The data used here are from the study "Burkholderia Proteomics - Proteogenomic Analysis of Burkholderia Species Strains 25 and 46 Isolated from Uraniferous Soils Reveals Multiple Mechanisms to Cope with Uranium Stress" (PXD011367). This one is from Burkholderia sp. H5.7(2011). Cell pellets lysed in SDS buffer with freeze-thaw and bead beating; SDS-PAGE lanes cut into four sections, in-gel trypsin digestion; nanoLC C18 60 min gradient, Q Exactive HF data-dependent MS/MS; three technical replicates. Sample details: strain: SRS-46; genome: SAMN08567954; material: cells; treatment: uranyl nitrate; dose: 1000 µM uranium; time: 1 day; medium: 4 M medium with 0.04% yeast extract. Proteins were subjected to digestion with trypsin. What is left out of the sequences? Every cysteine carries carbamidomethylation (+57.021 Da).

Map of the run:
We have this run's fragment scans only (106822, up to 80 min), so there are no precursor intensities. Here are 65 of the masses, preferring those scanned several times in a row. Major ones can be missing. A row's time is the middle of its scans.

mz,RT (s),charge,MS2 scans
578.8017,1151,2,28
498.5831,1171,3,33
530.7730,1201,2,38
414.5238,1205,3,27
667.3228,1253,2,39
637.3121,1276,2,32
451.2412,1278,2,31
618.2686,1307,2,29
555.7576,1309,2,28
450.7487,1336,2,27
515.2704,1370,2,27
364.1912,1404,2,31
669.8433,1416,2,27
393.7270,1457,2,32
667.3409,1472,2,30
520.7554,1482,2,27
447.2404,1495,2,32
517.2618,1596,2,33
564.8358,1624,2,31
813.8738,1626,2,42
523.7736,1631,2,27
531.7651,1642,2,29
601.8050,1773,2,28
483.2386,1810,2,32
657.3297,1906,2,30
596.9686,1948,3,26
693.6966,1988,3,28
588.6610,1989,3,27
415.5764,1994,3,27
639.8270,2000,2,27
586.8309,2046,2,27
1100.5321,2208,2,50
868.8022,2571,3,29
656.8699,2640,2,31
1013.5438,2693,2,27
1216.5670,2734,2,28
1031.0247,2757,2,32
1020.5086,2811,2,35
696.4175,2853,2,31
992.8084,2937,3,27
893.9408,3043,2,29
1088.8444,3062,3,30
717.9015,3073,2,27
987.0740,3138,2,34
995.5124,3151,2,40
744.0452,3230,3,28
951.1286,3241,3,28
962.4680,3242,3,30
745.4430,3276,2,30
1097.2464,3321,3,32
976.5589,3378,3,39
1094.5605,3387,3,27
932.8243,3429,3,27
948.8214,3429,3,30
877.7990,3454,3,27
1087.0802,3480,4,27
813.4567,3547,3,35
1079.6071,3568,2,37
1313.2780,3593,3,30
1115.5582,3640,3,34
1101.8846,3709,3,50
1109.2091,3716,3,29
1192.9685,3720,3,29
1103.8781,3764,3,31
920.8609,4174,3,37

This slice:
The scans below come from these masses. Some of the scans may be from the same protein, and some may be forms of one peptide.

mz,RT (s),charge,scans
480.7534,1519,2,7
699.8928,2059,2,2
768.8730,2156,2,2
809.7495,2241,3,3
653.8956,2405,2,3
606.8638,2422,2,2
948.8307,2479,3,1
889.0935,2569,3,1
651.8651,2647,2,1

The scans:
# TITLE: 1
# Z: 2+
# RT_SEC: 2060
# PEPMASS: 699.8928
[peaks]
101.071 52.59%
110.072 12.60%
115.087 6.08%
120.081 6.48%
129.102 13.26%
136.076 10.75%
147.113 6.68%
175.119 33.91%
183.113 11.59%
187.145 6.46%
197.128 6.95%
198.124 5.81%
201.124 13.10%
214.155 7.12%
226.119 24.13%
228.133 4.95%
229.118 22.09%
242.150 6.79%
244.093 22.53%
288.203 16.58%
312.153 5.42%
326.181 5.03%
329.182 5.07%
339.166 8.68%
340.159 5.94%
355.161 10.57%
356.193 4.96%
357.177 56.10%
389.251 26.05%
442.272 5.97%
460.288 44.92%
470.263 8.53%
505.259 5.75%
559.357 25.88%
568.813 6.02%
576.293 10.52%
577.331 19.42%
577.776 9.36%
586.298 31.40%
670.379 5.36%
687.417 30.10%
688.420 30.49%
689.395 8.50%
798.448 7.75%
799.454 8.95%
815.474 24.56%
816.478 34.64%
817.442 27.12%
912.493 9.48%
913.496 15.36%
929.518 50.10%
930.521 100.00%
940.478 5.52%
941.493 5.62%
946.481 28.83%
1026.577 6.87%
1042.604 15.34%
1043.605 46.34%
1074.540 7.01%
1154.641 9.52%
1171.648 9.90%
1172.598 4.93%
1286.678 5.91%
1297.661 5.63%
Fragment matches: 175.119 is y1+ +R, 288.203 is y2+ +L, 389.251 is y3+ +T, 460.288 is y4+ +A, 559.357 is y5+ +V, 687.417 is y6+ +Q, 815.474 is y7+ +Q, 929.518 is y8+ +N, 1042.604 is y9+ +L, 229.118 is b2+ +LD, 357.177 is b3+ +Q, 470.263 is b4+ +L, 798.448 is y7-NH3+, 912.493 is y8-NH3+, 339.166 is b3-H2O+, 201.124 is a2+, 329.182 is a3+, 356.193 is internal QLN, 101.071 is imm Q
What it could be:
  LDQLNQQVATLR [fair]
  IDQLNQQVATLR [speculative]
Mass alone cannot separate the I and L versions.
From: Cell division coordinator CpoB (cpoB, A0ABD4E4B5, Burkholderia ubonensis)

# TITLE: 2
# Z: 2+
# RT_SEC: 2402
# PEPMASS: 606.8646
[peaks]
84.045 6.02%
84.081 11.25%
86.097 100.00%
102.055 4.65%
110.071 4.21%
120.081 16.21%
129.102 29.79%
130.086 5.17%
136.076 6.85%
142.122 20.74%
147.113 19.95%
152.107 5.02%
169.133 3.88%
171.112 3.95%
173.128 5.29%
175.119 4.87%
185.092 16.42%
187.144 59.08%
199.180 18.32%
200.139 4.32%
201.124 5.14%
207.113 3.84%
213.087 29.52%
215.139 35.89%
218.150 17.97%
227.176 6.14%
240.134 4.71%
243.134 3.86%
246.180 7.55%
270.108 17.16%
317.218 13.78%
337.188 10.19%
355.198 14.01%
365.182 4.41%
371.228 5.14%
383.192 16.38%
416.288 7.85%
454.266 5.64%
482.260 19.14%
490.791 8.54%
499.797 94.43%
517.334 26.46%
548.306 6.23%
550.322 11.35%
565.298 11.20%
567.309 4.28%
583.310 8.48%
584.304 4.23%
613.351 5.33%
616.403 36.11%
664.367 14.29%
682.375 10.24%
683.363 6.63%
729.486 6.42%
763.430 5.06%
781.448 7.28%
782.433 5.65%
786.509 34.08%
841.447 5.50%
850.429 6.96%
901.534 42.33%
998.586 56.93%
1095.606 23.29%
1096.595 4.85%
Fragment matches: 147.113 is y1+ +K, 218.150 is y2+ +A, 317.218 is y3+ +V, 416.288 is y4+ +V, 517.334 is y5+ +T, 616.403 is y6+ +V, 729.486 is y7+ +L, 786.509 is y8+ +G, 901.534 is y9+ +D, 998.586 is y10+ +P, 499.797 is y10++, 550.322 is y11++ +T, 215.139 is b2+ +IT, 129.102 is y1-H2O+, 130.086 is y1-NH3+, 200.139 is y2-H2O+, 201.124 is y2-NH3+, 490.791 is y10-H2O++, 187.144 is a2+, 171.112 is internal GL, 185.092 is internal PD-CO, 213.087 is internal PD, 270.108 is internal PDG, 371.228 is internal GLVT, 383.192 is internal PDGL, 482.260 is internal PDGLV, 583.310 is internal PDGLVT, 84.081 is imm K-NH3, 86.097 is imm L/I
What it could be:
  ITPDGLVTVVAK [firm]
From: Aldehyde oxidase (WI38_30165, A0A102JY02, Burkholderia ubonensis)

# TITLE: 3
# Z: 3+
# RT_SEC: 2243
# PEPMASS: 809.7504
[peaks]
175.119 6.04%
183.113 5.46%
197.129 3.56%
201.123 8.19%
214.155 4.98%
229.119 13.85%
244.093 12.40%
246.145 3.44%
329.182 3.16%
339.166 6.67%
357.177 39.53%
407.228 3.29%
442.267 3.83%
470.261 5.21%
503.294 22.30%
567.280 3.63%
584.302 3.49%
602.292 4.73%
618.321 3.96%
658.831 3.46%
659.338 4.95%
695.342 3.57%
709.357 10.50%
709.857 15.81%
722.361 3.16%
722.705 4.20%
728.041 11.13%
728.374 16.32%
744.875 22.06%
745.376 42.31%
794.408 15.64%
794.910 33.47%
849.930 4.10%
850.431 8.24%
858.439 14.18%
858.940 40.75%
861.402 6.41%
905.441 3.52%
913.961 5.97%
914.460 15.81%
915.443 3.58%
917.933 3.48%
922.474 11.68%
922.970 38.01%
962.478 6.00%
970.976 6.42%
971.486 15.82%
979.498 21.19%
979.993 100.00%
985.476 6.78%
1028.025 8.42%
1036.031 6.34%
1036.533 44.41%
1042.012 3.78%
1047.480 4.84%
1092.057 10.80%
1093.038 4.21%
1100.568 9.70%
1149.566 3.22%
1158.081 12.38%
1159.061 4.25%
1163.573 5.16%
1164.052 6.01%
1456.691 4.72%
Fragment matches: 175.119 is y1+ +R, 503.294 is y4+ +LTN, 618.321 is y5+ +D, 861.402 is y7+ +NE, 1047.480 is y9+ +GE, 602.292 is y10++ +R, 658.831 is y11++ +L, 709.357 is y12++ +T, 744.875 is y13++ +A, 794.408 is y14++ +V, 858.439 is y15++ +Q, 922.474 is y16++ +Q, 979.498 is y17++ +N, 1036.031 is y18++ +L, 229.119 is b2+ +LD, 357.177 is b3+ +Q, 470.261 is b4+ +L, 584.302 is b5+ +N, 849.930 is y15-NH3++, 913.961 is y16-NH3++, 970.976 is y17-NH3++, 339.166 is b3-H2O+, 567.280 is b5-NH3+, 695.342 is b6-NH3+, 201.123 is a2+, 329.182 is a3+, 442.267 is a4+, 659.338 is y11++ M+1, 709.857 is y12++ M+1, 850.431 is y15-NH3++ M+1
What it could be:
  LDQLNQQVATLRGENEDLTNR [fair]
  IDQLNQQVATLRGENEDLTNR [speculative]
Mass alone cannot separate the I and L versions.
From: Cell division coordinator CpoB (cpoB, A0ABD4E4B5, Burkholderia ubonensis)

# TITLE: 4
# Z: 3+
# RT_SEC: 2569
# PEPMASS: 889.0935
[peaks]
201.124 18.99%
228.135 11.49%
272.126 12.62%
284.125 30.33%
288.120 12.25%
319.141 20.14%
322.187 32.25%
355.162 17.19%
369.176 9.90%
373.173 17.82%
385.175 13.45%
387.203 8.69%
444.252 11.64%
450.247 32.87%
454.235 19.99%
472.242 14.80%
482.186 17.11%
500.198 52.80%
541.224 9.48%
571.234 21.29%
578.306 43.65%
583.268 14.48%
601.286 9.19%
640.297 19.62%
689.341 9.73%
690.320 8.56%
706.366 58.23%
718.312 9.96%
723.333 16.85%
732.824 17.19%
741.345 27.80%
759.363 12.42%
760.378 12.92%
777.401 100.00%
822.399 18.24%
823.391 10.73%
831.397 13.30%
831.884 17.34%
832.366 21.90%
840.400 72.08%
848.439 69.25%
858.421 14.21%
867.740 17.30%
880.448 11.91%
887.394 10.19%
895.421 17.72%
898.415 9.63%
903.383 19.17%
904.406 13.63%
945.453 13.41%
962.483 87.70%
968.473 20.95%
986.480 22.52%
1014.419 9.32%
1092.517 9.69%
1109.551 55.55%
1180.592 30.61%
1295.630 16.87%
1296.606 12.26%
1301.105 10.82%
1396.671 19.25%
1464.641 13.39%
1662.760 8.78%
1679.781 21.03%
Fragment matches: 322.187 is y2+ +FR, 450.247 is y3+ +Q, 578.306 is y4+ +Q, 706.366 is y5+ +Q, 777.401 is y6+ +A, 848.439 is y7+ +A, 962.483 is y8+ +N, 1109.551 is y9+ +F, 1180.592 is y10+ +A, 1396.671 is y12+ +TD, 1679.781 is y15+ +PGE, 840.400 is y15++, 201.124 is b2+ +TV, 373.173 is b4+ +DG, 472.242 is b5+ +V, 601.286 is b6+ +E, 858.421 is b9+ +GTV, 986.480 is b10+ +Q, 689.341 is y5-NH3+, 760.378 is y6-NH3+, 945.453 is y8-NH3+, 1092.517 is y9-NH3+, 690.320 is y12-NH3++, 1662.760 is y15-NH3+, 831.884 is y15-NH3++, 895.421 is y16-H2O++, 355.162 is b4-H2O+, 454.235 is b5-H2O+, 583.268 is b6-H2O+, 640.297 is b7-H2O+, 741.345 is b8-H2O+, 968.473 is b10-H2O+, 228.135 is internal VQ, 272.126 is internal VDG, 284.125 is internal PGE, 288.120 is internal EGT, 385.175 is internal PGET, 500.198 is internal PGETD, 571.234 is internal PGETDA
What it could be:
  TVDGVEGTVQPGETDAFNAAQQQFR [firm]
From: Cell division coordinator CpoB (cpoB, A0ABD4E4B5, Burkholderia ubonensis)

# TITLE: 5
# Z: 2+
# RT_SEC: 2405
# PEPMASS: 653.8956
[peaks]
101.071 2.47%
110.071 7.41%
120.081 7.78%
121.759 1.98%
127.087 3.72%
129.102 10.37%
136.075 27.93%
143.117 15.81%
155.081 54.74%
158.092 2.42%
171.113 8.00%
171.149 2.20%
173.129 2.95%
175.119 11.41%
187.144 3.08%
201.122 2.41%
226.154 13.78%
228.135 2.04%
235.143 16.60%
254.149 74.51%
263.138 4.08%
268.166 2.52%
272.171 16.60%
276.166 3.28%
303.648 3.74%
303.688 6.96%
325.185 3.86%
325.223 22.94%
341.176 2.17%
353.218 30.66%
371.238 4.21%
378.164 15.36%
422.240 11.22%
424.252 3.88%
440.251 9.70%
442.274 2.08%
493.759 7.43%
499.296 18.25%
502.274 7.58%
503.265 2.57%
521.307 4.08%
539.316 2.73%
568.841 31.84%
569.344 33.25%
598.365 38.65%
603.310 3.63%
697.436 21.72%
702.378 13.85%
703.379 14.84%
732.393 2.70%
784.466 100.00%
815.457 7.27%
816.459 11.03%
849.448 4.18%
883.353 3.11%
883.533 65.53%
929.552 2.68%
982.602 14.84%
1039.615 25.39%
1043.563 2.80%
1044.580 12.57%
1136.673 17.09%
Fragment matches: 175.119 is y1+ +R, 272.171 is y2+ +P, 371.238 is y3+ +V, 499.296 is y4+ +Q, 598.365 is y5+ +V, 697.436 is y6+ +V, 784.466 is y7+ +S, 883.533 is y8+ +V, 442.274 is y8++, 982.602 is y9+ +V, 1039.615 is y10+ +G, 1136.673 is y11+ +P, 568.841 is y11++, 171.113 is b2+ +AV, 268.166 is b3+ +P, 325.185 is b4+ +G, 424.252 is b5+ +V, 158.092 is y1-NH3+, 143.117 is a2+, 127.087 is internal PG-CO, 155.081 is internal PG, 228.135 is internal VQ, 254.149 is internal VPG, 353.218 is internal VPGV, 440.251 is internal PGVVS, 539.316 is internal PGVVSV, 101.071 is imm Q, 569.344 is y11++ M+1
What it could be:
  AVPGVVSVVQVPR [firm]
From: Aldehyde oxidase (WI38_30165, A0A102JY02, Burkholderia ubonensis)
Likely co-fragmented peptide: YVDLIVTPETR, charge 2, m/z 653.36; its peaks: 263.138 is b2+, 276.166 is y2+, 378.164 is b3+, 603.310 is y5+, 702.378 is y6+, 815.457 is y7+

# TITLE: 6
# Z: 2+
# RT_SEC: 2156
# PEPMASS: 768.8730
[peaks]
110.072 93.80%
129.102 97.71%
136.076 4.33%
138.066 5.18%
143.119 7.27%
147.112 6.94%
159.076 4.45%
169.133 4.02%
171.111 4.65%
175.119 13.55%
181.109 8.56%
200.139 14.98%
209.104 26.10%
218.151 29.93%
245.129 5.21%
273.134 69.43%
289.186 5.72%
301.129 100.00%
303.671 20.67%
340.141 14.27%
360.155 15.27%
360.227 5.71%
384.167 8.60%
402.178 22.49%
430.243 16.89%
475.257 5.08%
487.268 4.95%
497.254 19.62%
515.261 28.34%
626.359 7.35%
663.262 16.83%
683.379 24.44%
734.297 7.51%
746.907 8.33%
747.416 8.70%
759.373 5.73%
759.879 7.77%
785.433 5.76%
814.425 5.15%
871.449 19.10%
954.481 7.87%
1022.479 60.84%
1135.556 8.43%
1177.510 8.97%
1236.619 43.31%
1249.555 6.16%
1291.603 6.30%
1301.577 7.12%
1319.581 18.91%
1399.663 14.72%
Fragment matches: no assignments
What it could be: not identified

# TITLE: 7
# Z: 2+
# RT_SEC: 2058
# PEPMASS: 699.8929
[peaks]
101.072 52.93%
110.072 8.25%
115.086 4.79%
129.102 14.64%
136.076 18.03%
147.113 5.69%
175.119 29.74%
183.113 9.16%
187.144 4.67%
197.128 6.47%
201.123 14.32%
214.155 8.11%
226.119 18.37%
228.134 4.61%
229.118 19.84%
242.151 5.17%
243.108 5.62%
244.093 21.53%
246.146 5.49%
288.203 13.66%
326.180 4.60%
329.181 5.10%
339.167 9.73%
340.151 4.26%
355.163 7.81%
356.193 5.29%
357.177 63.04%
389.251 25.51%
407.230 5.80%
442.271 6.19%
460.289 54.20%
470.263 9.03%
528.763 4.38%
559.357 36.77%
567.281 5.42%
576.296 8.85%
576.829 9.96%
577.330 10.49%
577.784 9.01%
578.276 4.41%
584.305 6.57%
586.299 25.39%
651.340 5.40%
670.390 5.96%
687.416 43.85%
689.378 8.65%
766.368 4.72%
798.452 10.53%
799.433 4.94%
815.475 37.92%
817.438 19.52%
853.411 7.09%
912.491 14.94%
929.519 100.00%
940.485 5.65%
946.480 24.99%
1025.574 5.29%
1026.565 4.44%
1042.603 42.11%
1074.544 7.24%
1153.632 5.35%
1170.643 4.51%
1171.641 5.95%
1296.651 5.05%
Fragment matches: 175.119 is y1+ +R, 288.203 is y2+ +L, 389.251 is y3+ +T, 460.289 is y4+ +A, 559.357 is y5+ +V, 687.416 is y6+ +Q, 815.475 is y7+ +Q, 929.519 is y8+ +N, 1042.603 is y9+ +L, 229.118 is b2+ +LD, 357.177 is b3+ +Q, 470.263 is b4+ +L, 584.305 is b5+ +N, 670.390 is y6-NH3+, 798.452 is y7-NH3+, 912.491 is y8-NH3+, 1025.574 is y9-NH3+, 1153.632 is y10-NH3+, 576.829 is y10-H2O++, 339.167 is b3-H2O+, 340.151 is b3-NH3+, 567.281 is b5-NH3+, 201.123 is a2+, 329.181 is a3+, 214.155 is internal QL-CO, 228.134 is internal LN, 242.151 is internal QL, 243.108 is internal NQ, 244.093 is internal DQ, 356.193 is internal QLN, 101.072 is imm Q, 577.330 is y10-H2O++ M+1
What it could be:
  LDQLNQQVATLR [fair]
  IDQLNQQVATLR [speculative]
Mass alone cannot separate the I and L versions.
From: Cell division coordinator CpoB (cpoB, A0ABD4E4B5, Burkholderia ubonensis)

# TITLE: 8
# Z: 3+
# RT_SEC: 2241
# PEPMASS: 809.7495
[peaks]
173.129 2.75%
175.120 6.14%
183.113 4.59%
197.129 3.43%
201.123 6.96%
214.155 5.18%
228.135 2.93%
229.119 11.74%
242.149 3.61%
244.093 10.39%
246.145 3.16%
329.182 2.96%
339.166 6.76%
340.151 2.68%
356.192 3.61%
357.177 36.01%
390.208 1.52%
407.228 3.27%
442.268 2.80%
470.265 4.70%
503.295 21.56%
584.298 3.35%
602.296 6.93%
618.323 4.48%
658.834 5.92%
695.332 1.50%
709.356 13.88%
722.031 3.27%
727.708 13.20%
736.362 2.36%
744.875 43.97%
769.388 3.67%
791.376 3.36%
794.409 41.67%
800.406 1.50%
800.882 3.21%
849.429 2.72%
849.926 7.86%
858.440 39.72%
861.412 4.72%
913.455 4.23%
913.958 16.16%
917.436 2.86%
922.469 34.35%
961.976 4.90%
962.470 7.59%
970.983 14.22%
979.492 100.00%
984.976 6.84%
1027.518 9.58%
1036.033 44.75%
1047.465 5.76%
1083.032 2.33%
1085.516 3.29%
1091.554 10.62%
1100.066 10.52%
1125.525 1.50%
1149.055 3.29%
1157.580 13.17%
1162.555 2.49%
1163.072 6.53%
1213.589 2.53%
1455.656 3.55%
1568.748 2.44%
Fragment matches: 175.120 is y1+ +R, 390.208 is y3+ +TN, 503.295 is y4+ +L, 618.323 is y5+ +D, 861.412 is y7+ +NE, 1047.465 is y9+ +GE, 602.296 is y10++ +R, 658.834 is y11++ +L, 709.356 is y12++ +T, 744.875 is y13++ +A, 794.409 is y14++ +V, 858.440 is y15++ +Q, 922.469 is y16++ +Q, 979.492 is y17++ +N, 1036.033 is y18++ +L, 1100.066 is y19++ +Q, 1157.580 is y20++ +D, 229.119 is b2+ +LD, 357.177 is b3+ +Q, 470.265 is b4+ +L, 736.362 is y13-NH3++, 849.429 is y15-H2O++, 849.926 is y15-NH3++, 913.455 is y16-H2O++, 913.958 is y16-NH3++, 970.983 is y17-NH3++, 1027.518 is y18-NH3++, 1091.554 is y19-NH3++, 1149.055 is y20-NH3++, 339.166 is b3-H2O+, 340.151 is b3-NH3+, 695.332 is b6-NH3+, 201.123 is a2+, 329.182 is a3+, 442.268 is a4+, 214.155 is internal QL-CO, 228.135 is internal LN, 242.149 is internal QL, 244.093 is internal DQ, 356.192 is internal QLN
What it could be:
  LDQLNQQVATLRGENEDLTNR [fair]
  IDQLNQQVATLRGENEDLTNR [speculative]
Mass alone cannot separate the I and L versions.
From: Cell division coordinator CpoB (cpoB, A0ABD4E4B5, Burkholderia ubonensis)

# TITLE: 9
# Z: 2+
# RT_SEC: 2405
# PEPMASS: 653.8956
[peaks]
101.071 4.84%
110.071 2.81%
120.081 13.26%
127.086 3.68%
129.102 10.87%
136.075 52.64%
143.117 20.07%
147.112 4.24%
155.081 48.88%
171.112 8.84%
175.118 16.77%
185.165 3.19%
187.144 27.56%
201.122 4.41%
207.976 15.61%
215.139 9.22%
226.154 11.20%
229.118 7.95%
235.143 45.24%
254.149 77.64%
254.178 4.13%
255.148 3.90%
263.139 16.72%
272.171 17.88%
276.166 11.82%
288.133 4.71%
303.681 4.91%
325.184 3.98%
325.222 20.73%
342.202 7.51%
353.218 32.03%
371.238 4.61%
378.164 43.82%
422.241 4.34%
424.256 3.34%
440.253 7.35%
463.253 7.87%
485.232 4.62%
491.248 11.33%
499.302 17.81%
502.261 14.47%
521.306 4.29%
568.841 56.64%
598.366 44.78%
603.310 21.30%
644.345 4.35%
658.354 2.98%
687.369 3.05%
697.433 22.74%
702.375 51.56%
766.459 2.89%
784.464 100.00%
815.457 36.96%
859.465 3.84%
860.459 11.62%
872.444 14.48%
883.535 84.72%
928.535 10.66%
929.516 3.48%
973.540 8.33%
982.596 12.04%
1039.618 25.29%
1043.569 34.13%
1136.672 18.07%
Same precursor as scan 5 and at about the same time. Shared peaks include that scan's y5+, y6+, y7+, y8+, y9+, y10+, y11+ and y11++.
Fragment matches: 175.118 is y1+ +R, 272.171 is y2+ +P, 371.238 is y3+ +V, 499.302 is y4+ +Q, 598.366 is y5+ +V, 697.433 is y6+ +V, 784.464 is y7+ +S, 883.535 is y8+ +V, 982.596 is y9+ +V, 1039.618 is y10+ +G, 1136.672 is y11+ +P, 568.841 is y11++, 171.112 is b2+ +AV, 325.184 is b4+ +PG, 424.256 is b5+ +V, 766.459 is y7-H2O+, 143.117 is a2+, 254.149 is internal VPG, 353.218 is internal VPGV, 101.071 is imm Q
What it could be:
  AVPGVVSVVQVPR [firm]
From: Aldehyde oxidase (WI38_30165, A0A102JY02, Burkholderia ubonensis)
Likely co-fragmented peptide: YVDLIVTPETR, charge 2, m/z 653.36; its peaks: 263.139 is b2+, 276.166 is y2+, 378.164 is b3+, 491.248 is b4+, 502.261 is y4+, 603.310 is y5+, 702.375 is y6+, 815.457 is y7+, 1043.569 is y9+

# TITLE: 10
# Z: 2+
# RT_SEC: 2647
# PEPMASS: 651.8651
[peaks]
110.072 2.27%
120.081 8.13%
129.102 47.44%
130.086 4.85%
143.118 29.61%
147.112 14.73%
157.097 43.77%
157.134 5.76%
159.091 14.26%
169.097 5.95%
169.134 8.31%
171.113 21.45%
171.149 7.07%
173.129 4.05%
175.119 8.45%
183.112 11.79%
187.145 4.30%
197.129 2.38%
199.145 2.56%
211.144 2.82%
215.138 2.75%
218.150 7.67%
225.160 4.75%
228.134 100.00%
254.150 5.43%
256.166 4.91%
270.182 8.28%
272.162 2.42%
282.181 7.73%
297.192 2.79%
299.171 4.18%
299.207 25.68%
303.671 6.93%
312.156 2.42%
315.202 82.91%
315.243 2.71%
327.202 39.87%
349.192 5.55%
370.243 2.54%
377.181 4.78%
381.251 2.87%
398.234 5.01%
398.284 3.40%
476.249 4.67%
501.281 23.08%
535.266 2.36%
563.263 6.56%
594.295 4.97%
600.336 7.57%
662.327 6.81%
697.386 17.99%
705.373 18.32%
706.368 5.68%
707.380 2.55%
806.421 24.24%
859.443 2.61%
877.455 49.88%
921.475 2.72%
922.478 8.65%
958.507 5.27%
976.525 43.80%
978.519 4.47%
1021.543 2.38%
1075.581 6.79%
Fragment matches: 147.112 is y1+ +K, 218.150 is y2+ +A, 315.202 is y3+ +P, 501.281 is y4+ +W, 705.373 is y6+ +GF, 806.421 is y7+ +T, 877.455 is y8+ +A, 976.525 is y9+ +V, 157.097 is b2+ +GV, 228.134 is b3+ +A, 327.202 is b4+ +V, 130.086 is y1-NH3+, 297.192 is y3-H2O+, 859.443 is y8-H2O+, 958.507 is y9-H2O+, 129.102 is a2+, 299.207 is a4+, 143.118 is internal VA-CO, 169.097 is internal PA, 171.113 is internal VA, 171.149 is internal VV-CO, 199.145 is internal VV, 254.150 is internal VAT-H2O, 270.182 is internal VAV, 272.162 is internal VAT, 377.181 is internal ATGF, 120.081 is imm F, 159.091 is imm W
What it could be:
  GVAVVATGFWPAK [firm]
From: Aldehyde oxidase (WI38_30165, A0A102JY02, Burkholderia ubonensis)

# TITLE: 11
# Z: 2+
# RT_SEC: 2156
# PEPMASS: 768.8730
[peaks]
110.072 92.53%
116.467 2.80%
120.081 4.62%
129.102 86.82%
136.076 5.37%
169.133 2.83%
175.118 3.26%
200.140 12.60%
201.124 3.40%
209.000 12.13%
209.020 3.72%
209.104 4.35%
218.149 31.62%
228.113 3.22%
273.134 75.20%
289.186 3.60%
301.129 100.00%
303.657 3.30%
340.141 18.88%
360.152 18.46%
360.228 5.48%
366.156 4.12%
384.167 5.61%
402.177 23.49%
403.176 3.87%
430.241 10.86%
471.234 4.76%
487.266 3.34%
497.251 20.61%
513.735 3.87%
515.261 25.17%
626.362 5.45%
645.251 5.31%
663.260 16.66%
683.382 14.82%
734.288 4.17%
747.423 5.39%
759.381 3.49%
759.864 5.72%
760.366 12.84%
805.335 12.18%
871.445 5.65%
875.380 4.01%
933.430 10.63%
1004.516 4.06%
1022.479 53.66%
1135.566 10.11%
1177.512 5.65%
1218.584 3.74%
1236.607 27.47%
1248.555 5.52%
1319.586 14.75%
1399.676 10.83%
Fragment matches: no assignments
What it could be: no peptide assigned

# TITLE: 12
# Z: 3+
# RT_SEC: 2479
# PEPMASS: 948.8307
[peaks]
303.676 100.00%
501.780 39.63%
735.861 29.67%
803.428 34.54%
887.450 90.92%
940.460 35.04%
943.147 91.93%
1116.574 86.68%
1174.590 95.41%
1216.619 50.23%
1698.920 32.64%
Fragment matches: no assignments
What it could be: not identified

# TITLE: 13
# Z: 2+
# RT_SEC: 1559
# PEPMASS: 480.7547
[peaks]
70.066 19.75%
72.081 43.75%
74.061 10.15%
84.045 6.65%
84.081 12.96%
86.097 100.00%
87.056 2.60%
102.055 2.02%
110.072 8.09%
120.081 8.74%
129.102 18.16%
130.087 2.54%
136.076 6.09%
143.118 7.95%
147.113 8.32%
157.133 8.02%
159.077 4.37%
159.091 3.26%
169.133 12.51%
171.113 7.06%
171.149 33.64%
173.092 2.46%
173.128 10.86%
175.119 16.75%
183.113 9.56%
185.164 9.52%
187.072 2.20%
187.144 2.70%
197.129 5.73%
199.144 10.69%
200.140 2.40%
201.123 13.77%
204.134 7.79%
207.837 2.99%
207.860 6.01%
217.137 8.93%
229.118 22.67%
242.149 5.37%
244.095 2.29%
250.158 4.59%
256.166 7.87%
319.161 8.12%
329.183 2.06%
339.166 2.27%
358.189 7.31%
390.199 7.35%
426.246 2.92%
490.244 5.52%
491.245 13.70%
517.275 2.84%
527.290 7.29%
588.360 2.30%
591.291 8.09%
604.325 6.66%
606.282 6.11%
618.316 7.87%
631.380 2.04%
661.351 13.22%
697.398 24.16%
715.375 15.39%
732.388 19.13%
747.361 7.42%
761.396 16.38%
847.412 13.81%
Fragment matches: 147.113 is y1+ +K, 204.134 is y2+ +G, 319.161 is y3+ +D, 390.199 is y4+ +A, 491.245 is y5+ +T, 604.325 is y6+ +L, 661.351 is y7+ +G, 732.388 is y8+ +A, 847.412 is y9+ +D, 229.118 is b2+ +LD, 129.102 is y1-H2O+, 130.087 is y1-NH3+, 339.166 is b4-H2O+, 201.123 is a2+, 242.149 is internal AGL, 244.095 is internal DAG, 74.061 is imm T, 84.081 is imm K-NH3, 86.097 is imm L/I
What it could be:
  LDAGLTADGK [firm]
From: Aldehyde oxidase (WI38_30165, A0A102JY02, Burkholderia ubonensis)

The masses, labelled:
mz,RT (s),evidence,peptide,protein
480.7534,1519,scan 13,LDAGLTADGK,Aldehyde oxidase (A0A102JY02)
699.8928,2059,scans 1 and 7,LDQLNQQVATLR (I or L uncertain),cpoB
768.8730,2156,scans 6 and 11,no label,-
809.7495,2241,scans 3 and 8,LDQLNQQVATLRGENEDLTNR (I or L uncertain),cpoB
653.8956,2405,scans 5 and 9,AVPGVVSVVQVPR,Aldehyde oxidase (A0A102JY02)
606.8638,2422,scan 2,ITPDGLVTVVAK,Aldehyde oxidase (A0A102JY02)
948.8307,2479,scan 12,no label,-
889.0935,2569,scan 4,TVDGVEGTVQPGETDAFNAAQQQFR,cpoB
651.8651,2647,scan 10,GVAVVATGFWPAK,Aldehyde oxidase (A0A102JY02)

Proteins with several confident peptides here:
- Scans 1, 3, 4, 7 and 8: 3 peptides of Cell division coordinator CpoB (cpoB, A0ABD4E4B5, Burkholderia ubonensis). These scans cover residues 68-88 and 116-140 of its 249 residues.
- Scans 2, 5, 9, 10 and 13: 4 peptides of Aldehyde oxidase (WI38_30165, A0A102JY02, Burkholderia ubonensis). These scans cover residues 61-72, 259-284 and 456-465 of its 736 residues.